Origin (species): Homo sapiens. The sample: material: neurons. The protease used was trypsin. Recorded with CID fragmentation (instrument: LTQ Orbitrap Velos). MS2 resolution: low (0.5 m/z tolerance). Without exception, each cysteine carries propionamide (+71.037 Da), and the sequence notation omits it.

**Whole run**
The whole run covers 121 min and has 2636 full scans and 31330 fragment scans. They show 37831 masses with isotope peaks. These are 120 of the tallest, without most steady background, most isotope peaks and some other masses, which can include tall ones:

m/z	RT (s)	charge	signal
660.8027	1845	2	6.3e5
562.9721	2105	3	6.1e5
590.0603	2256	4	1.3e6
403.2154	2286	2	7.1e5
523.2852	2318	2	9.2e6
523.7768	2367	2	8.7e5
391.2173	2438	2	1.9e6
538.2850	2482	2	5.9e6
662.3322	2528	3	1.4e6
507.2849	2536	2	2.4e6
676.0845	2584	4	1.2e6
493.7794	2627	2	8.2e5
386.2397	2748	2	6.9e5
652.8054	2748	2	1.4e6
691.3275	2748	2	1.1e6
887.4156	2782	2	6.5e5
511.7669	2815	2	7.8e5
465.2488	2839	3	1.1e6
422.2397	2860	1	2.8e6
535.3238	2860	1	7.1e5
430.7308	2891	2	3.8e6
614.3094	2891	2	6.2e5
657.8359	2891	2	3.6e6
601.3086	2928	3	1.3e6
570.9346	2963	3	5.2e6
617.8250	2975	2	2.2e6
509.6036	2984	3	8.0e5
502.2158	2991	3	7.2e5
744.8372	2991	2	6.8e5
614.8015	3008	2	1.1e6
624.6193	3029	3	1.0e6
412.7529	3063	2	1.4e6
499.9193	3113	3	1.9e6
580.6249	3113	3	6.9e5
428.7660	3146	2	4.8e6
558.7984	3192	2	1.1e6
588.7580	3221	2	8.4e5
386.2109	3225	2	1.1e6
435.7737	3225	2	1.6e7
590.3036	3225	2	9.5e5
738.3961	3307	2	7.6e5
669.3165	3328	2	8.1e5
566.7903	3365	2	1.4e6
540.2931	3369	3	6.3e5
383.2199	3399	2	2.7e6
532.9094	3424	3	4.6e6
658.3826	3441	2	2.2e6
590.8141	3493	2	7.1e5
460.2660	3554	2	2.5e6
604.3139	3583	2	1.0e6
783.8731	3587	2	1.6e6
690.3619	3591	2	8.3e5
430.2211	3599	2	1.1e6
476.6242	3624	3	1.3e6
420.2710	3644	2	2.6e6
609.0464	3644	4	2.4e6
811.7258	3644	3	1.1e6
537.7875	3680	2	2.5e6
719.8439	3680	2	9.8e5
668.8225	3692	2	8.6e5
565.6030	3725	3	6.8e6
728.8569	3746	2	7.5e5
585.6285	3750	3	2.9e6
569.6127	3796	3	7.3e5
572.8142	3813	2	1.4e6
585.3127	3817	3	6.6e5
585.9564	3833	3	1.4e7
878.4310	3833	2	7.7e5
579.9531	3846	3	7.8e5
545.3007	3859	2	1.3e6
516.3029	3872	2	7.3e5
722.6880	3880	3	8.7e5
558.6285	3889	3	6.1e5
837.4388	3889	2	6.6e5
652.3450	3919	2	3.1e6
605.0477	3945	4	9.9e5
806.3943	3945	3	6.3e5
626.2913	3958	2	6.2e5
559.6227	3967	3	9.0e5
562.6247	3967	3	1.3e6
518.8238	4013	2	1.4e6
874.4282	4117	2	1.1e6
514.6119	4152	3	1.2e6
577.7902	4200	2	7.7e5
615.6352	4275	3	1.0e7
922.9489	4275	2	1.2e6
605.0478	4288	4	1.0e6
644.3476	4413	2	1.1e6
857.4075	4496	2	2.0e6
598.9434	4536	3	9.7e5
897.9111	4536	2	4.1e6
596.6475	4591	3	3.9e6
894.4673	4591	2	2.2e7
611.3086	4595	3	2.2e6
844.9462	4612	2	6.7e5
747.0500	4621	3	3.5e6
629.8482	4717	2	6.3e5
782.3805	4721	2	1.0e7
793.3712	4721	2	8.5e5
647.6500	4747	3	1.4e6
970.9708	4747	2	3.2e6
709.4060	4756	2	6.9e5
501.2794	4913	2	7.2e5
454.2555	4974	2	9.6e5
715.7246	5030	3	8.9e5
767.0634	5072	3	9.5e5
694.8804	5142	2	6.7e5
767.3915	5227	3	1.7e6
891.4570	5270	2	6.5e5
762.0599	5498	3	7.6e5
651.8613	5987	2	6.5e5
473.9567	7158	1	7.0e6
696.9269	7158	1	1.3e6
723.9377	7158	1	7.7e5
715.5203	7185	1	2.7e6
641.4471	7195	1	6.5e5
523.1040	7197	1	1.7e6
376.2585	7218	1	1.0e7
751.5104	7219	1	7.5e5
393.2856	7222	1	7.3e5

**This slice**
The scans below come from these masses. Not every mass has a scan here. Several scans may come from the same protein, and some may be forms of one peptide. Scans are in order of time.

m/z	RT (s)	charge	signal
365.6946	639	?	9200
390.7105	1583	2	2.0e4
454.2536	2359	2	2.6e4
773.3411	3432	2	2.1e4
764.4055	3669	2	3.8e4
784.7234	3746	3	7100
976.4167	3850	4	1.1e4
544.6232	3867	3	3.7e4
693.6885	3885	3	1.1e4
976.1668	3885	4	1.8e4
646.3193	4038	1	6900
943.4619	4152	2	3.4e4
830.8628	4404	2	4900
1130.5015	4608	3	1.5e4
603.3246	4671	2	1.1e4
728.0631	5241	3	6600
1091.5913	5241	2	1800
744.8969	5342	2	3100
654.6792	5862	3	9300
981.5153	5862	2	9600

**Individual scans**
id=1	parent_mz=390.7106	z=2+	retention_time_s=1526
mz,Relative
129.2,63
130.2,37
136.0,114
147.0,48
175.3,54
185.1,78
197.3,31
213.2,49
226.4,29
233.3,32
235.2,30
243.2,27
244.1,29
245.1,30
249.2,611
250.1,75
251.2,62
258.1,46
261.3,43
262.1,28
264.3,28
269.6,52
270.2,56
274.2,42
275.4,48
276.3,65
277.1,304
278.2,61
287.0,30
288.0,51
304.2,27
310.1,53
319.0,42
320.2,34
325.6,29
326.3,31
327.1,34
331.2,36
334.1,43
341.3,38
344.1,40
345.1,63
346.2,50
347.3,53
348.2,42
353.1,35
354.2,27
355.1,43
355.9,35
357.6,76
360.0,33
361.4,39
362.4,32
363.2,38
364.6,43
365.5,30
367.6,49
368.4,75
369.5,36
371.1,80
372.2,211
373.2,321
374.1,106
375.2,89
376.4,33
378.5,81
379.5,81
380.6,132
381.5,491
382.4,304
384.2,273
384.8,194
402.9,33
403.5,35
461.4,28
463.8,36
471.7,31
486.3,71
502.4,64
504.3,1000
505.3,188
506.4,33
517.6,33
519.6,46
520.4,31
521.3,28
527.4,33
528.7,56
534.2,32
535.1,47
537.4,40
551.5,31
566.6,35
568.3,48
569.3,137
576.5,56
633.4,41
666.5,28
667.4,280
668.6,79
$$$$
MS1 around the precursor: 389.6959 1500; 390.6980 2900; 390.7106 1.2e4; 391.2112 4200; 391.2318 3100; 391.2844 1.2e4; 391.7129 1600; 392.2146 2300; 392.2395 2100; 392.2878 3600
Possible peptides:
#1 LVPPPEE	fairly high
What each peak is:
y2: 277.1
y5: 568.3
y6: 667.4
b2: 213.2
b5: 504.3
b6: 633.4
parent-H2O²⁺: 381.5
b5 isotope: 505.3
y6 isotope: 668.6

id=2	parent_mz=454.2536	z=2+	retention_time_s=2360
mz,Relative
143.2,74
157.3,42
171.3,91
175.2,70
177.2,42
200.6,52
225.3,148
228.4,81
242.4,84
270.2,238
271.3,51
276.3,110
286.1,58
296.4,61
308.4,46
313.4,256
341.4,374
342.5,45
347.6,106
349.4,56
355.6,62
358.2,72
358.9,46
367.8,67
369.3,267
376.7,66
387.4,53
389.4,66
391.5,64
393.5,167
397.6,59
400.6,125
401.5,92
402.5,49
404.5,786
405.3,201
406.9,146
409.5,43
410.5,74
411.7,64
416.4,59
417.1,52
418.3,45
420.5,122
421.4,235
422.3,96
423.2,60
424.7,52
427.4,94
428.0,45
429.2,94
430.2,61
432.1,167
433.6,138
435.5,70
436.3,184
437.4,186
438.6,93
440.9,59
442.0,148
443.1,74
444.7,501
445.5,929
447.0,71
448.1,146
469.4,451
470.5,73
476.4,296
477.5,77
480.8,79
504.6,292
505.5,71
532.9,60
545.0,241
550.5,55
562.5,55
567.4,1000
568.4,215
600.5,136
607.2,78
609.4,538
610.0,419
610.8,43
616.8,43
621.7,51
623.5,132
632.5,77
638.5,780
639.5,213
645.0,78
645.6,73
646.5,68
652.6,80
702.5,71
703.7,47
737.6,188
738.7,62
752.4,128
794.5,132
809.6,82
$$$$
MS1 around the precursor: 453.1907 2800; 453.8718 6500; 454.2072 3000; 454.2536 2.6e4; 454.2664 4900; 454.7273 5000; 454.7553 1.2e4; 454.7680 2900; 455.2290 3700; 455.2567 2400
Possible peptides:
#1 LGVAYGATR	high
What each peak is:
y1: 175.2
y2: 276.3
y4: 404.5
y5: 567.4
y6: 638.5
y7: 737.6
y7²⁺: 369.3
y8: 794.5
b2: 171.3
b4: 341.4
b5: 504.6
b7: 632.5
y1-H2O: 157.3
y4-NH3: 387.4
a2: 143.2
a3: 242.4
a4: 313.4
parent-H2O²⁺: 445.5
y4 isotope: 405.3
b5 isotope: 505.5
y5 isotope: 568.4
y6 isotope: 639.5
y7 isotope: 738.7

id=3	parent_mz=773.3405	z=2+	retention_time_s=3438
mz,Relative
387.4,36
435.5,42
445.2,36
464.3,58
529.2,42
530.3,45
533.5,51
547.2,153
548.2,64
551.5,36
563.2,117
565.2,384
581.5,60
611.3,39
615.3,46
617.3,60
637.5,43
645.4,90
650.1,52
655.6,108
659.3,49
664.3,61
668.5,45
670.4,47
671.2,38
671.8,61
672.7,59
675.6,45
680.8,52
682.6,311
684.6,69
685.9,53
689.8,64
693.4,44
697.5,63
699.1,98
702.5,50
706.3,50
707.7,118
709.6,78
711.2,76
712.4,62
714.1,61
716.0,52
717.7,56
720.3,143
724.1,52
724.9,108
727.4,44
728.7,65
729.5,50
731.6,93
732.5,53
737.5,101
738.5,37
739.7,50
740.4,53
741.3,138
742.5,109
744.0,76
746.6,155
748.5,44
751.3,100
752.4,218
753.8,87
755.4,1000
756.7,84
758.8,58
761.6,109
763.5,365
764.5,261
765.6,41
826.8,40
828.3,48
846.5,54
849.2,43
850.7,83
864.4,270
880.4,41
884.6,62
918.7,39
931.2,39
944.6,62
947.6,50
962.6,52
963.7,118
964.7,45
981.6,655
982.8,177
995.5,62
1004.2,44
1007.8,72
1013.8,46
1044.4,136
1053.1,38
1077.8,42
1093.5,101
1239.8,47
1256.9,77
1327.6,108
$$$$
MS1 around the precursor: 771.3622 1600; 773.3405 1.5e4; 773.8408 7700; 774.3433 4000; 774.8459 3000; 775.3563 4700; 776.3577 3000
Possible peptides:
#1 STM(+15.99)DNPTTTQYASL	high
What each peak is:
y5: 581.5
y6: 682.6
y8: 884.6
y9: 981.6
b5: 565.2
b7: 763.5
b8: 864.4
b10: 1093.5
b12: 1327.6
b5-H2O: 547.2
b6-NH3: 645.4
y9 isotope: 982.8

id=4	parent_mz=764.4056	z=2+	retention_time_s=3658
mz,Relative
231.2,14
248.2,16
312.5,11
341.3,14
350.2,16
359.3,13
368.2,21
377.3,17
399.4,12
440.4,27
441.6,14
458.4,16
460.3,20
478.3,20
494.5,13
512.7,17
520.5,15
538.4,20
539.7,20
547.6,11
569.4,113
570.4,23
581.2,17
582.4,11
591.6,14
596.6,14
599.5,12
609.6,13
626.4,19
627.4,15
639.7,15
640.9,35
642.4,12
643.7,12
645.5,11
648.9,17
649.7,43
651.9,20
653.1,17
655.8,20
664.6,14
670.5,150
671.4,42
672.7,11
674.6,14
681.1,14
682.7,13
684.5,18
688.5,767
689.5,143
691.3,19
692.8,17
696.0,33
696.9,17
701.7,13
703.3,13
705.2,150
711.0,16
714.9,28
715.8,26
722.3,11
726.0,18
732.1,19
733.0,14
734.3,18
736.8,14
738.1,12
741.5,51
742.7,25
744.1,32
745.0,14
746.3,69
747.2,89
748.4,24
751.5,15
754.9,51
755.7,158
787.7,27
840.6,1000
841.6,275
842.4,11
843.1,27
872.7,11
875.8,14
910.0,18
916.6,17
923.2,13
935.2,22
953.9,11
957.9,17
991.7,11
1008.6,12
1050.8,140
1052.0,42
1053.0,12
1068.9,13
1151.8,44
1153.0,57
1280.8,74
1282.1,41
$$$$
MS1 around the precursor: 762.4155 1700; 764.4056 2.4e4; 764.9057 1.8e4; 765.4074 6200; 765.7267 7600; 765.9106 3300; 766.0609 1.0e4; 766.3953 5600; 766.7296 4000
Possible peptides:
#1 VALRGEDVPLTEQT	high
What each peak is:
y4: 478.3
y6: 688.5
y13²⁺: 714.9
b4: 440.4
b7: 741.5
b8: 840.6
b10: 1050.8
b11: 1151.8
b12: 1280.8
b12²⁺: 640.9
b13²⁺: 705.2
y4-H2O: 460.3
y6-H2O or y12-H2O²⁺: 670.5
parent-H2O²⁺: 755.7
y6 isotope: 689.5
b8 isotope: 841.6
b10 isotope: 1052.0

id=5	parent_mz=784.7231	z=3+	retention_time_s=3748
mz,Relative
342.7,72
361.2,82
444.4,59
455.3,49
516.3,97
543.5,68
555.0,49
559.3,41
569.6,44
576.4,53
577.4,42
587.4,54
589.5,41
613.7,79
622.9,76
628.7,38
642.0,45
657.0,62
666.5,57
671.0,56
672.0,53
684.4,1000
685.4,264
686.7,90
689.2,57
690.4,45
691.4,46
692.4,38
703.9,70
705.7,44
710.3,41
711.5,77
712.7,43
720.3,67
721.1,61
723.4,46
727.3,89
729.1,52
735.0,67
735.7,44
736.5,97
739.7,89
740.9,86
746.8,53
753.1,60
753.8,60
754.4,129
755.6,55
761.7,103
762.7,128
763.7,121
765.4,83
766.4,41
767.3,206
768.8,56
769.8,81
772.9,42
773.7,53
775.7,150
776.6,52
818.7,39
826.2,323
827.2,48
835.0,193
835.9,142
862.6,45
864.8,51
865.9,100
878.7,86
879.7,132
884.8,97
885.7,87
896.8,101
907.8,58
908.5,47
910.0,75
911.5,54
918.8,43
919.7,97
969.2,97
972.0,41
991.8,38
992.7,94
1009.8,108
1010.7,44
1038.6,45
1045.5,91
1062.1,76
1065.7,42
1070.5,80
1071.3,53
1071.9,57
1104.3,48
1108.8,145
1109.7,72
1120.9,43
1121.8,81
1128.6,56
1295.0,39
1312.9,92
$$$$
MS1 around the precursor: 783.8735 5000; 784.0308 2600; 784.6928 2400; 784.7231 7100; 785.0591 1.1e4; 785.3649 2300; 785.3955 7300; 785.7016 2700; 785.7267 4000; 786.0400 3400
Possible peptides:
#1 VIYDKDQFVCGETVPAPSANK	fairly high
What each peak is:
y5: 516.3
y6: 587.4
y7: 684.4
y9: 884.8
b7: 862.6
b8: 1009.8
b9: 1108.8
b10²⁺: 642.0
b14²⁺: 835.0
y7-H2O: 666.5
b8-NH3: 992.7
b14-H2O²⁺: 826.2
y7 isotope: 685.4
b8 isotope: 1010.7
b9 isotope: 1109.7

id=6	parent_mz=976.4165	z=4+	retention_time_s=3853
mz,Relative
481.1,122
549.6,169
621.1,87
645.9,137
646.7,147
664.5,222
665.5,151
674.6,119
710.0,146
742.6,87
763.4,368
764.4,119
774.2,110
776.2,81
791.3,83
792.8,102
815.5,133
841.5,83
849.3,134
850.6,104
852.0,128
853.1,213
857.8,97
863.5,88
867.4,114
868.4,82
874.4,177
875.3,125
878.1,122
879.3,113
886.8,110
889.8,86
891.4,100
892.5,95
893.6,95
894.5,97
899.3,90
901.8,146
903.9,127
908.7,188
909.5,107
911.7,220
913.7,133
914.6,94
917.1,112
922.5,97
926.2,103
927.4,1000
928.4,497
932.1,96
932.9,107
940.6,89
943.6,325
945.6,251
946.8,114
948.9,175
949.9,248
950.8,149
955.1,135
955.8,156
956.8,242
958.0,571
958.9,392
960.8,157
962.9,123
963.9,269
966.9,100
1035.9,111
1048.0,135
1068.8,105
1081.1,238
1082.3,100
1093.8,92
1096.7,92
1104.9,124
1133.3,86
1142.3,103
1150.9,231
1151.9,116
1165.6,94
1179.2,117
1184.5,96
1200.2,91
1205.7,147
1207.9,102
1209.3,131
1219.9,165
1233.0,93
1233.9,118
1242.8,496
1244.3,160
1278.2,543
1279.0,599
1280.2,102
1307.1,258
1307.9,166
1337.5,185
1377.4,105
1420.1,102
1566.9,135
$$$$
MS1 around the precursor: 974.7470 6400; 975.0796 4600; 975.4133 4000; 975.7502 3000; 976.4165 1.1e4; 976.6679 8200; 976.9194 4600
Possible peptides:
#1 KVDVDEYDENKFVDEEDGGDGQAGPDEGEVDSCLR picked at isotope +1	low
#2 KVDVDEYDEN(+0.98)KFVDEEDGGDGQAGPDEGEVDSCLR	very low
#3 KVDVDEYDENKFVDEEDGGDGQ(+0.98)AGPDEGEVDSCLR	very low
What each peak is (first sequence):
y4: 549.6
y5: 664.5
y6: 763.4
y18²⁺: 917.1
b9: 1093.8
b15²⁺: 913.7
b17²⁺: 1035.9
b22²⁺: 1242.8
b23²⁺: 1278.2
y6 isotope: 764.4

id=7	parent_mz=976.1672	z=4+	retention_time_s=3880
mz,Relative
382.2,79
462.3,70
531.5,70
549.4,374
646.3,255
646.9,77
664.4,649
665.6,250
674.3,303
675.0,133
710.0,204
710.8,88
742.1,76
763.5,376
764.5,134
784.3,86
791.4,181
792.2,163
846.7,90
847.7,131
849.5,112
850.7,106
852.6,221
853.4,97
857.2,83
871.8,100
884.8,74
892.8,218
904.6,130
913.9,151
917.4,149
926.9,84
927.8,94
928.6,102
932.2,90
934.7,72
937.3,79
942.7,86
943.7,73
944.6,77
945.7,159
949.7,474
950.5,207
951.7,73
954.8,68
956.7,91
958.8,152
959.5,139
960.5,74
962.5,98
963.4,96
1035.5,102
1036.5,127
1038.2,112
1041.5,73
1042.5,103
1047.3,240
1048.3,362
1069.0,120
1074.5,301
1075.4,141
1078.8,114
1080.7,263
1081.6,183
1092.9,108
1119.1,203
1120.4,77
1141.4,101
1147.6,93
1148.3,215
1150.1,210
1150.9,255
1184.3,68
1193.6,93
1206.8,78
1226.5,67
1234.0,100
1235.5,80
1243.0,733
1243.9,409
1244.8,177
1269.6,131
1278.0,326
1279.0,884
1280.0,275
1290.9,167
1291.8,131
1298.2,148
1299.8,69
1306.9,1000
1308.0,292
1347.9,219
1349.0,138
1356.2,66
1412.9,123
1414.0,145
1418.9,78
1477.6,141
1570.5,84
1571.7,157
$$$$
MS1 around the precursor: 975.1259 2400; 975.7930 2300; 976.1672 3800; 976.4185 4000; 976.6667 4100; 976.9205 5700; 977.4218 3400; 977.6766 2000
Possible peptides:
#1 KVDVDEYDENKFVDEEDGGDGQAGPDEGEVDSCLR	high
What each peak is:
y3: 462.3
y4: 549.4
y5: 664.4
y6: 763.5
y6²⁺: 382.2
y8: 949.7
y9: 1078.8
y10: 1193.6
y11: 1290.9
y12: 1347.9
y13: 1418.9
y26³⁺: 937.3
b7: 849.5
b12²⁺: 742.1
b17²⁺: 1035.5
b19²⁺: 1092.9
b20²⁺: 1150.1
b23²⁺: 1278.0
b24²⁺: 1306.9
b24³⁺: 871.8
b26²⁺: 1412.9
b27²⁺: 1477.6
b29²⁺: 1570.5
y4-H2O: 531.5
y13²⁺ or b18³⁺: 710.0
y6 isotope: 764.5
y8 isotope: 950.5
y11 isotope: 1291.8
y12 isotope: 1349.0

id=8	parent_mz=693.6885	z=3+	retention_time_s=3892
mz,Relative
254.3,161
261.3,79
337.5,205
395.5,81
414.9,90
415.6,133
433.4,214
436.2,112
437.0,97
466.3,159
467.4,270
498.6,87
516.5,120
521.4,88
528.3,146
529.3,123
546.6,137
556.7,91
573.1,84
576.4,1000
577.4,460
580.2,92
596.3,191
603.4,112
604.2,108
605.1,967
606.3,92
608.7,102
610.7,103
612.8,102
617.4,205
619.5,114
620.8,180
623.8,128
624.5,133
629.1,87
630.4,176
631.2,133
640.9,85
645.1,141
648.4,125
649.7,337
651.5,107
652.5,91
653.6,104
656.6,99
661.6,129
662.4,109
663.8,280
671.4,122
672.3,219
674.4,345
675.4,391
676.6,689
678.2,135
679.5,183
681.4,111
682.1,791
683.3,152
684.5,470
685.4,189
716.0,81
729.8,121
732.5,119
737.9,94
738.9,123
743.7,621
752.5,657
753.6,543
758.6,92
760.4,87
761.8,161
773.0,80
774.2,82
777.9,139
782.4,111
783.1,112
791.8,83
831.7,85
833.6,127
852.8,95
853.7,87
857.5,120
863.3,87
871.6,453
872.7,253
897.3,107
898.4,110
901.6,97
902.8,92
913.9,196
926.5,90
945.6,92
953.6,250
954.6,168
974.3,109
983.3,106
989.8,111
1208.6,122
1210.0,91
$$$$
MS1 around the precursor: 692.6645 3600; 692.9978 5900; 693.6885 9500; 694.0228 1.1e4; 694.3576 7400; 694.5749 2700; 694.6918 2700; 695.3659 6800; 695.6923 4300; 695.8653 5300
Possible peptides:
#1 RPPPQPPTPDYTESDILR	high
What each peak is:
y4: 516.5
y5: 603.4
y6: 732.5
y7: 833.6
y10: 1208.6
y10²⁺: 605.1
y13²⁺: 752.5
b2: 254.3
b5: 576.4
b8: 871.6
b11²⁺: 623.8
b12²⁺: 674.4
b13²⁺: 738.9
b14²⁺: 782.4
b5 isotope: 577.4
b8 isotope: 872.7

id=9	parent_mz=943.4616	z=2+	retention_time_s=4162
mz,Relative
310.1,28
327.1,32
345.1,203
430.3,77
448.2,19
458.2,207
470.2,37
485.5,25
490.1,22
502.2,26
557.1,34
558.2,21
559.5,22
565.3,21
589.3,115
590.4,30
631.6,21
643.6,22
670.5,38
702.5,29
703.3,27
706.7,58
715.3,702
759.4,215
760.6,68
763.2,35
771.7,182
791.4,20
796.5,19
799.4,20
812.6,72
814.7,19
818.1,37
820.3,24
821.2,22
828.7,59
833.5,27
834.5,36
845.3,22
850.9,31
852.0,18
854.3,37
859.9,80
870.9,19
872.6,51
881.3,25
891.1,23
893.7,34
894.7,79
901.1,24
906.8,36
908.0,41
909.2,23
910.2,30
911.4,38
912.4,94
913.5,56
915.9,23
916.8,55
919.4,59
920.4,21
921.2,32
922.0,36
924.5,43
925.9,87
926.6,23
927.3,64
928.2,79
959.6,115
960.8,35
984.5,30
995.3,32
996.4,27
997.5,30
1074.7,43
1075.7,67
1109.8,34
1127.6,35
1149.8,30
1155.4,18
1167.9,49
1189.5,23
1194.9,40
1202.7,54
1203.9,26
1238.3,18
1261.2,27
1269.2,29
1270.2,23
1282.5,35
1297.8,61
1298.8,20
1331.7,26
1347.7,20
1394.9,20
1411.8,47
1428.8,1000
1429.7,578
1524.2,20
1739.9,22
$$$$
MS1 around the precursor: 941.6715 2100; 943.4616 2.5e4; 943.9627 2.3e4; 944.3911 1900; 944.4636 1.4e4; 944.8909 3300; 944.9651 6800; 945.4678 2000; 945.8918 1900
Possible peptides:
#1 LM(+15.99)ALGSVAVTKDDGCYR	very low
What each peak is:
y6: 799.4
y7: 927.3
y9: 1127.6
y11: 1297.8
b5: 502.2
b6: 589.3
b8: 759.4
b10: 959.6
b12: 1202.7
b7-H2O: 670.5
b6 isotope: 590.4
b8 isotope: 760.6
y11 isotope: 1298.8

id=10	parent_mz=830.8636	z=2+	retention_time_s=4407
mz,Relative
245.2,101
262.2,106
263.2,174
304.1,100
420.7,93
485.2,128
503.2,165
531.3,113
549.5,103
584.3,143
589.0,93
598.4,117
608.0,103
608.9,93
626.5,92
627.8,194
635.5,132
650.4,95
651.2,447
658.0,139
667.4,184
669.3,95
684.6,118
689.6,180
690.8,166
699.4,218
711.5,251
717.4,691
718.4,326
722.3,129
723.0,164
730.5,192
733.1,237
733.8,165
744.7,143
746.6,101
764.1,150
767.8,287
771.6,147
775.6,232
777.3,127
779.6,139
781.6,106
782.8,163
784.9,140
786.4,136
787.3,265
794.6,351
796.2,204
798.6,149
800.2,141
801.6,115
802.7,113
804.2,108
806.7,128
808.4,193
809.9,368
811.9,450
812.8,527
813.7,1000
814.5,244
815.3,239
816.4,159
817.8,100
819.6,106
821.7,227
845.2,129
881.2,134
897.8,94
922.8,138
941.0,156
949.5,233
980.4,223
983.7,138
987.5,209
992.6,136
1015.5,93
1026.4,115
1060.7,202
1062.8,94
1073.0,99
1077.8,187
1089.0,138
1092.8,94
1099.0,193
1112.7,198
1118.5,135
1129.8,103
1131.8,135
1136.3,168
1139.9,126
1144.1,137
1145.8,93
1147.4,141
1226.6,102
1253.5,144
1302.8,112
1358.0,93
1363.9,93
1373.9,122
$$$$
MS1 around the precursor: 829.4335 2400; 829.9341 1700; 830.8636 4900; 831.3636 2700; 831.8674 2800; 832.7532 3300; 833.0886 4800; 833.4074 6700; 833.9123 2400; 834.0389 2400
Possible peptides:
#1 STMDNPTTTQYASLM	high
What each peak is:
y2: 263.2
y5: 584.3
y7: 813.7
y9: 1015.5
y10: 1112.7
y11: 1226.6
b5: 549.5
b9: 949.5
b5-H2O: 531.3
b7-NH3: 730.5
b10-NH3: 1060.7
y7 isotope: 814.5

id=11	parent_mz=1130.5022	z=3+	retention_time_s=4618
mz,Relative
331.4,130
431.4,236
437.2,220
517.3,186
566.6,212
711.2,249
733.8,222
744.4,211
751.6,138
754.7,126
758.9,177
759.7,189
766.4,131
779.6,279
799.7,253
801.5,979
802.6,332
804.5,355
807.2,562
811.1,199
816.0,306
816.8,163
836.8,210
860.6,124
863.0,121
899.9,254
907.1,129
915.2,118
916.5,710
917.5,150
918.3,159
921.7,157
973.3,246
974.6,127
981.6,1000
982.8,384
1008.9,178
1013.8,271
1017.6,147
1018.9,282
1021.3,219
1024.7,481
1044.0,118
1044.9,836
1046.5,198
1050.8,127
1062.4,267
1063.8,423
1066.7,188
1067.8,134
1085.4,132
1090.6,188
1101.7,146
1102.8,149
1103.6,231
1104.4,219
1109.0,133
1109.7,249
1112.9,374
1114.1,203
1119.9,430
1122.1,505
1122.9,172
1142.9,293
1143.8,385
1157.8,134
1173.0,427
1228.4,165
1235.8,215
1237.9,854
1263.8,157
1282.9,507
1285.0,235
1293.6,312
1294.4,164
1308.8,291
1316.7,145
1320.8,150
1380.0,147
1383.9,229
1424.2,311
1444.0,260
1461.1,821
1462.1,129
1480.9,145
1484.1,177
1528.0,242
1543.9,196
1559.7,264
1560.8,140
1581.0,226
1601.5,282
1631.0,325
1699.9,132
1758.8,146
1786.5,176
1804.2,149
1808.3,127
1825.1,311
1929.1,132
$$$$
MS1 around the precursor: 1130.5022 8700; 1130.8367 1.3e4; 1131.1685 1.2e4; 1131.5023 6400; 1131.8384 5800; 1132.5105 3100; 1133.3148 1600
Possible peptides:
#1 (+42.01)-MEPEQM(+15.99)LEGQTQVAENPHSEYGLTDNVER	low
#2 (+42.01)-M(+15.99)EPEQMLEGQTQVAENPHSEYGLTDNVER	low
The peaks do not settle the modification site.
What each peak is (first sequence):
y4: 517.3
y6: 733.8
y9: 1066.7
y11: 1282.9
y21²⁺: 1173.0
y23²⁺: 1293.6
b6: 804.5
b9: 1103.6
b12: 1461.1
b13: 1559.7
b24²⁺: 1380.0
b27²⁺: 1543.9
b22-H2O²⁺: 1263.8
b14-H2O²⁺ or y14-H2O²⁺: 807.2
y14²⁺ or b14²⁺: 816.0
y14 or b14: 1631.0
y9 isotope: 1067.8
b12 isotope: 1462.1
b13 isotope: 1560.8

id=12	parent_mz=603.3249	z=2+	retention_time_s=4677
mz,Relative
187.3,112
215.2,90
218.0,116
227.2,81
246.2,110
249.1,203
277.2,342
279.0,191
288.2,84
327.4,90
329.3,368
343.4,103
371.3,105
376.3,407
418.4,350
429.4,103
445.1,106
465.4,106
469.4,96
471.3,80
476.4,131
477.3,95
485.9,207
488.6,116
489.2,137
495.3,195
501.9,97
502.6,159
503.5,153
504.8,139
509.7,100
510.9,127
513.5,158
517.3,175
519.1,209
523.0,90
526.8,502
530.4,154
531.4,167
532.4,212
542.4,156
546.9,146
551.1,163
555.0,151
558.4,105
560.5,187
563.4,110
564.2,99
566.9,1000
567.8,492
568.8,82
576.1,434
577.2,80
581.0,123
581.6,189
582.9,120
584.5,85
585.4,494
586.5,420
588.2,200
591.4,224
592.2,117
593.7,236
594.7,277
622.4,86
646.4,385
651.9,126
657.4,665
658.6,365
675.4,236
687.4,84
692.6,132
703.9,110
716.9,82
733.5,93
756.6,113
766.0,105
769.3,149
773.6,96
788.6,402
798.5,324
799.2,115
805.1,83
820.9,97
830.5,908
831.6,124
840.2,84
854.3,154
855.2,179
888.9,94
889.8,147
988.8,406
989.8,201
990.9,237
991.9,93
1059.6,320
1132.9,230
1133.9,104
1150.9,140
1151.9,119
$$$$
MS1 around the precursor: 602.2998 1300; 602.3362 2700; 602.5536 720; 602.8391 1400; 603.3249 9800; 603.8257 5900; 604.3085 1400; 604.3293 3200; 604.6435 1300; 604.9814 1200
Possible peptides:
#1 YLVPSDITVAQ	high
What each peak is:
y2: 218.0
y4: 418.4
y5: 531.4
y6: 646.4
y7: 733.5
y8: 830.5
b2: 277.2
b3: 376.3
b6: 675.4
b7: 788.6
b10: 1059.6
b5-H2O: 542.4
b6-H2O: 657.4
parent-H2O²⁺: 594.7
b6-H2O isotope: 658.6
y8 isotope: 831.6

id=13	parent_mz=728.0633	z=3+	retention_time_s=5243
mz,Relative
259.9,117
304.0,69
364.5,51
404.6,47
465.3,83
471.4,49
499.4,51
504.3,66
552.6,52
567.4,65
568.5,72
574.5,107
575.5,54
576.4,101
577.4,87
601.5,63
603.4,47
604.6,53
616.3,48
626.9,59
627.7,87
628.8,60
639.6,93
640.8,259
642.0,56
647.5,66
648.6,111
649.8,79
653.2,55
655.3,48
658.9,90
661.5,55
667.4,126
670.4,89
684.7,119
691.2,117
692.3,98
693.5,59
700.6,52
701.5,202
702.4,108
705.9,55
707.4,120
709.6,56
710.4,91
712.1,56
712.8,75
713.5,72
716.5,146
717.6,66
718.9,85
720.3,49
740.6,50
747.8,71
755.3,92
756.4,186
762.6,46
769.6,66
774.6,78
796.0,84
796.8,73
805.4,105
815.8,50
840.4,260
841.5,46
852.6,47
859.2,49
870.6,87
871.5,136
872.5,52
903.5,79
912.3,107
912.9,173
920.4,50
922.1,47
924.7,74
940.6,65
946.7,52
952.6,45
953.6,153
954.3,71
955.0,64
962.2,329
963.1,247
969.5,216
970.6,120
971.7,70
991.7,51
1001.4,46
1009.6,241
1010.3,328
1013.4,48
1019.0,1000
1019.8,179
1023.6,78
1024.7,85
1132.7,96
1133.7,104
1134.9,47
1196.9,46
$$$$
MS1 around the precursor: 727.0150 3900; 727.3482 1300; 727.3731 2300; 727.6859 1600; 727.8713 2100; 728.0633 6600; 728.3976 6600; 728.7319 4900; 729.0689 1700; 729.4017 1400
Compared with scan 4, the neutral mass is about 654.37 Da heavier. Recurring here: that scan's b8 and b12²⁺. Shifted by that mass: scan 4's y4 to 1132.7 (y10 here).
Possible peptides:
#1 VALRGEDVPLTEQTVSQVLQ	high
What each peak is:
y2: 259.9
y5: 574.5
y10: 1132.7
b8: 840.4
b11²⁺: 576.4
b12²⁺: 640.8
b14²⁺: 755.3
b15²⁺: 805.4
b17²⁺: 912.9
b18²⁺: 962.2
b19²⁺: 1019.0
y6-H2O: 655.3
y7-H2O: 756.4
b15-H2O²⁺: 796.0
b19-H2O²⁺: 1009.6
y5 isotope: 575.5
b8 isotope: 841.5

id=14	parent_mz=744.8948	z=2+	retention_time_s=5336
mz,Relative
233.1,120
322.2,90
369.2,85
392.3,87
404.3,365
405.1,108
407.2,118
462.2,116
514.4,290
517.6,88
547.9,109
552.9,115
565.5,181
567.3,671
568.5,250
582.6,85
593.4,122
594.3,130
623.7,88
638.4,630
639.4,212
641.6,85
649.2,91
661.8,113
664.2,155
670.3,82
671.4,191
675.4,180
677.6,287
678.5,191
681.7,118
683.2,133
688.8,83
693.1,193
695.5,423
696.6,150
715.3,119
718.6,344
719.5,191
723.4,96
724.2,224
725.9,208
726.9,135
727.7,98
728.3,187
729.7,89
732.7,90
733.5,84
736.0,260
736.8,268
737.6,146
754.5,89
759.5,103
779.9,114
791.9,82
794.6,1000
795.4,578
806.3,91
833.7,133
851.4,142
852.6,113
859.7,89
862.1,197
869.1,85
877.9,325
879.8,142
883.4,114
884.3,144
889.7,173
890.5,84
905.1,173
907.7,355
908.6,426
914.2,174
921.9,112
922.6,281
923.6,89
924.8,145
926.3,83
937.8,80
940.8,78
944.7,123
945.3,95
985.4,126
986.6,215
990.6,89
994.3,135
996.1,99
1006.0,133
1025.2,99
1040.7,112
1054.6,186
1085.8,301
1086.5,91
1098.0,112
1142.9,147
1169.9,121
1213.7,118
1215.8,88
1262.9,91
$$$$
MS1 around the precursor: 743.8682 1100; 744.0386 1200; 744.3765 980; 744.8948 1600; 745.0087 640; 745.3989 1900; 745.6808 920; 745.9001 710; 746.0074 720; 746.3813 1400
Relative to scan 2, this peptide measures about 581.28 Da heavier. Shared peaks include that scan's y4, y5, y6, y7 and y8. Shifted by that mass: that scan's b4 to 922.6 (b9 here), b5 to 1085.8 (b10 here), b7 to 1213.7 (b12 here).
Possible peptides:
#1 YSALFLGVAYGATR	high
What each peak is:
y4: 404.3
y5: 567.3
y6: 638.4
y7: 737.6
y8: 794.6
y9: 907.7
y10: 1054.6
b3: 322.2
b5: 582.6
b6: 695.5
b8: 851.4
b9: 922.6
b10: 1085.8
b12: 1213.7
b2-H2O: 233.1
b6-H2O: 677.6
a4: 407.2
parent-H2O²⁺: 736.0
y4 isotope: 405.1
y6 isotope: 639.4
b6 isotope: 696.6
b9 isotope: 923.6

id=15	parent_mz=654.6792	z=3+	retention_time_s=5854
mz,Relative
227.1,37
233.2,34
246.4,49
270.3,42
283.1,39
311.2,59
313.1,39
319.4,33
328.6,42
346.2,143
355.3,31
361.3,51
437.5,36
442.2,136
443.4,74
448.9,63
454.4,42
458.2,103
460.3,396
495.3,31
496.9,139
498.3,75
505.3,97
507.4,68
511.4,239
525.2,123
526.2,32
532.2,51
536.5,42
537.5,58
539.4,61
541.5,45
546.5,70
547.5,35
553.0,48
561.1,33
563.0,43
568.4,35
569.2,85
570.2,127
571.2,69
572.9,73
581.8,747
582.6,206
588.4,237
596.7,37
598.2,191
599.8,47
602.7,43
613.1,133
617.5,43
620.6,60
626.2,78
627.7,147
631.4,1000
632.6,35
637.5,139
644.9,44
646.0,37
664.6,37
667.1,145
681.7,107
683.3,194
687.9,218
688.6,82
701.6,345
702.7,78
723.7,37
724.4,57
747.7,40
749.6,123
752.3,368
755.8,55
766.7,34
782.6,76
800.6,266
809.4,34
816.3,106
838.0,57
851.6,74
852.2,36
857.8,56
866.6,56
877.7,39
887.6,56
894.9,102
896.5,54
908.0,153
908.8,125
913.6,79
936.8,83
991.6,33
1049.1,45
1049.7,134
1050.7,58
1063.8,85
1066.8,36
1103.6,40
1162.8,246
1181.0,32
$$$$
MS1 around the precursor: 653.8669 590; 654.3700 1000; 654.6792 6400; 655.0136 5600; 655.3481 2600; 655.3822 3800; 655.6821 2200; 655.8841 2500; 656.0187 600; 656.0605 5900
Possible peptides:
#1 VAPDKDYFLIVIQNPTE	high
What each peak is:
y3: 346.2
y4: 460.3
y5: 588.4
y6: 701.6
y7: 800.6
y8: 913.6
b5: 511.4
b9: 1049.7
b10: 1162.8
b10²⁺: 581.8
b11²⁺: 631.4
b12²⁺: 687.9
b13²⁺: 752.3
b16²⁺: 908.0
y4-H2O: 442.2
y6 isotope: 702.7
b9 isotope: 1050.7

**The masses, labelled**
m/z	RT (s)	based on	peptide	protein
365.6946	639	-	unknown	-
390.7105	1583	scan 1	LVPPPEE	COQ8A (or a close relative)
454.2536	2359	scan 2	LGVAYGATR	ATP5ME
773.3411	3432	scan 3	STM(+15.99)DNPTTTQYASL	DYNLRB1
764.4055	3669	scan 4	VALRGEDVPLTEQT	COPZ1
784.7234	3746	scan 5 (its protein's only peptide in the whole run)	VIYDKDQFVCGETVPAPSANK	DPH3 (rests on one peptide)
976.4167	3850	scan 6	KVDVDEYDENKFVDEEDGGDGQAGPDEGEVDSCLR picked at isotope +1 (only a guess)	ARPC5, if the peptide is right
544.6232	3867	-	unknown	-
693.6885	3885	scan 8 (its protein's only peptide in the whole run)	RPPPQPPTPDYTESDILR	SHD (rests on one peptide)
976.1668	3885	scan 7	KVDVDEYDENKFVDEEDGGDGQAGPDEGEVDSCLR	ARPC5
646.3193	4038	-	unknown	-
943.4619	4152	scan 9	LM(+15.99)ALGSVAVTKDDGCYR (only a guess)	TAGLN3, if the peptide is right
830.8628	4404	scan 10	STMDNPTTTQYASLM	DYNLRB1
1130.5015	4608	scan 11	(+42.01)-MEPEQM(+15.99)LEGQTQVAENPHSEYGLTDNVER (site uncertain)	DPY30
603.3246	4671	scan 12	YLVPSDITVAQ	GABARAPL2
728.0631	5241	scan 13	VALRGEDVPLTEQTVSQVLQ	COPZ1
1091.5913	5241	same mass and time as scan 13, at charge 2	VALRGEDVPLTEQTVSQVLQ	COPZ1
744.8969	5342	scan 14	YSALFLGVAYGATR	ATP5ME
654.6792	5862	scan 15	VAPDKDYFLIVIQNPTE	DYNLRB1
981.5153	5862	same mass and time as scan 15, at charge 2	VAPDKDYFLIVIQNPTE	DYNLRB1

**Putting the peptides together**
- Scans 2 and 14: 2 peptides of ATP synthase F(0) complex subunit e, mitochondrial (ATP5ME, P56385). These scans cover residues 16-29 of its 69 residues.
- Scans 3, 10 and 15: 3 peptides of Dynein light chain roadblock-type 1 (DYNLRB1, Q9NP97). These scans cover residues 32-46 and 80-96 of its 96 residues.
- Scans 4 and 13: 2 peptides of Coatomer subunit zeta-1 (COPZ1, P61923). These scans cover residues 146-165 of its 177 residues.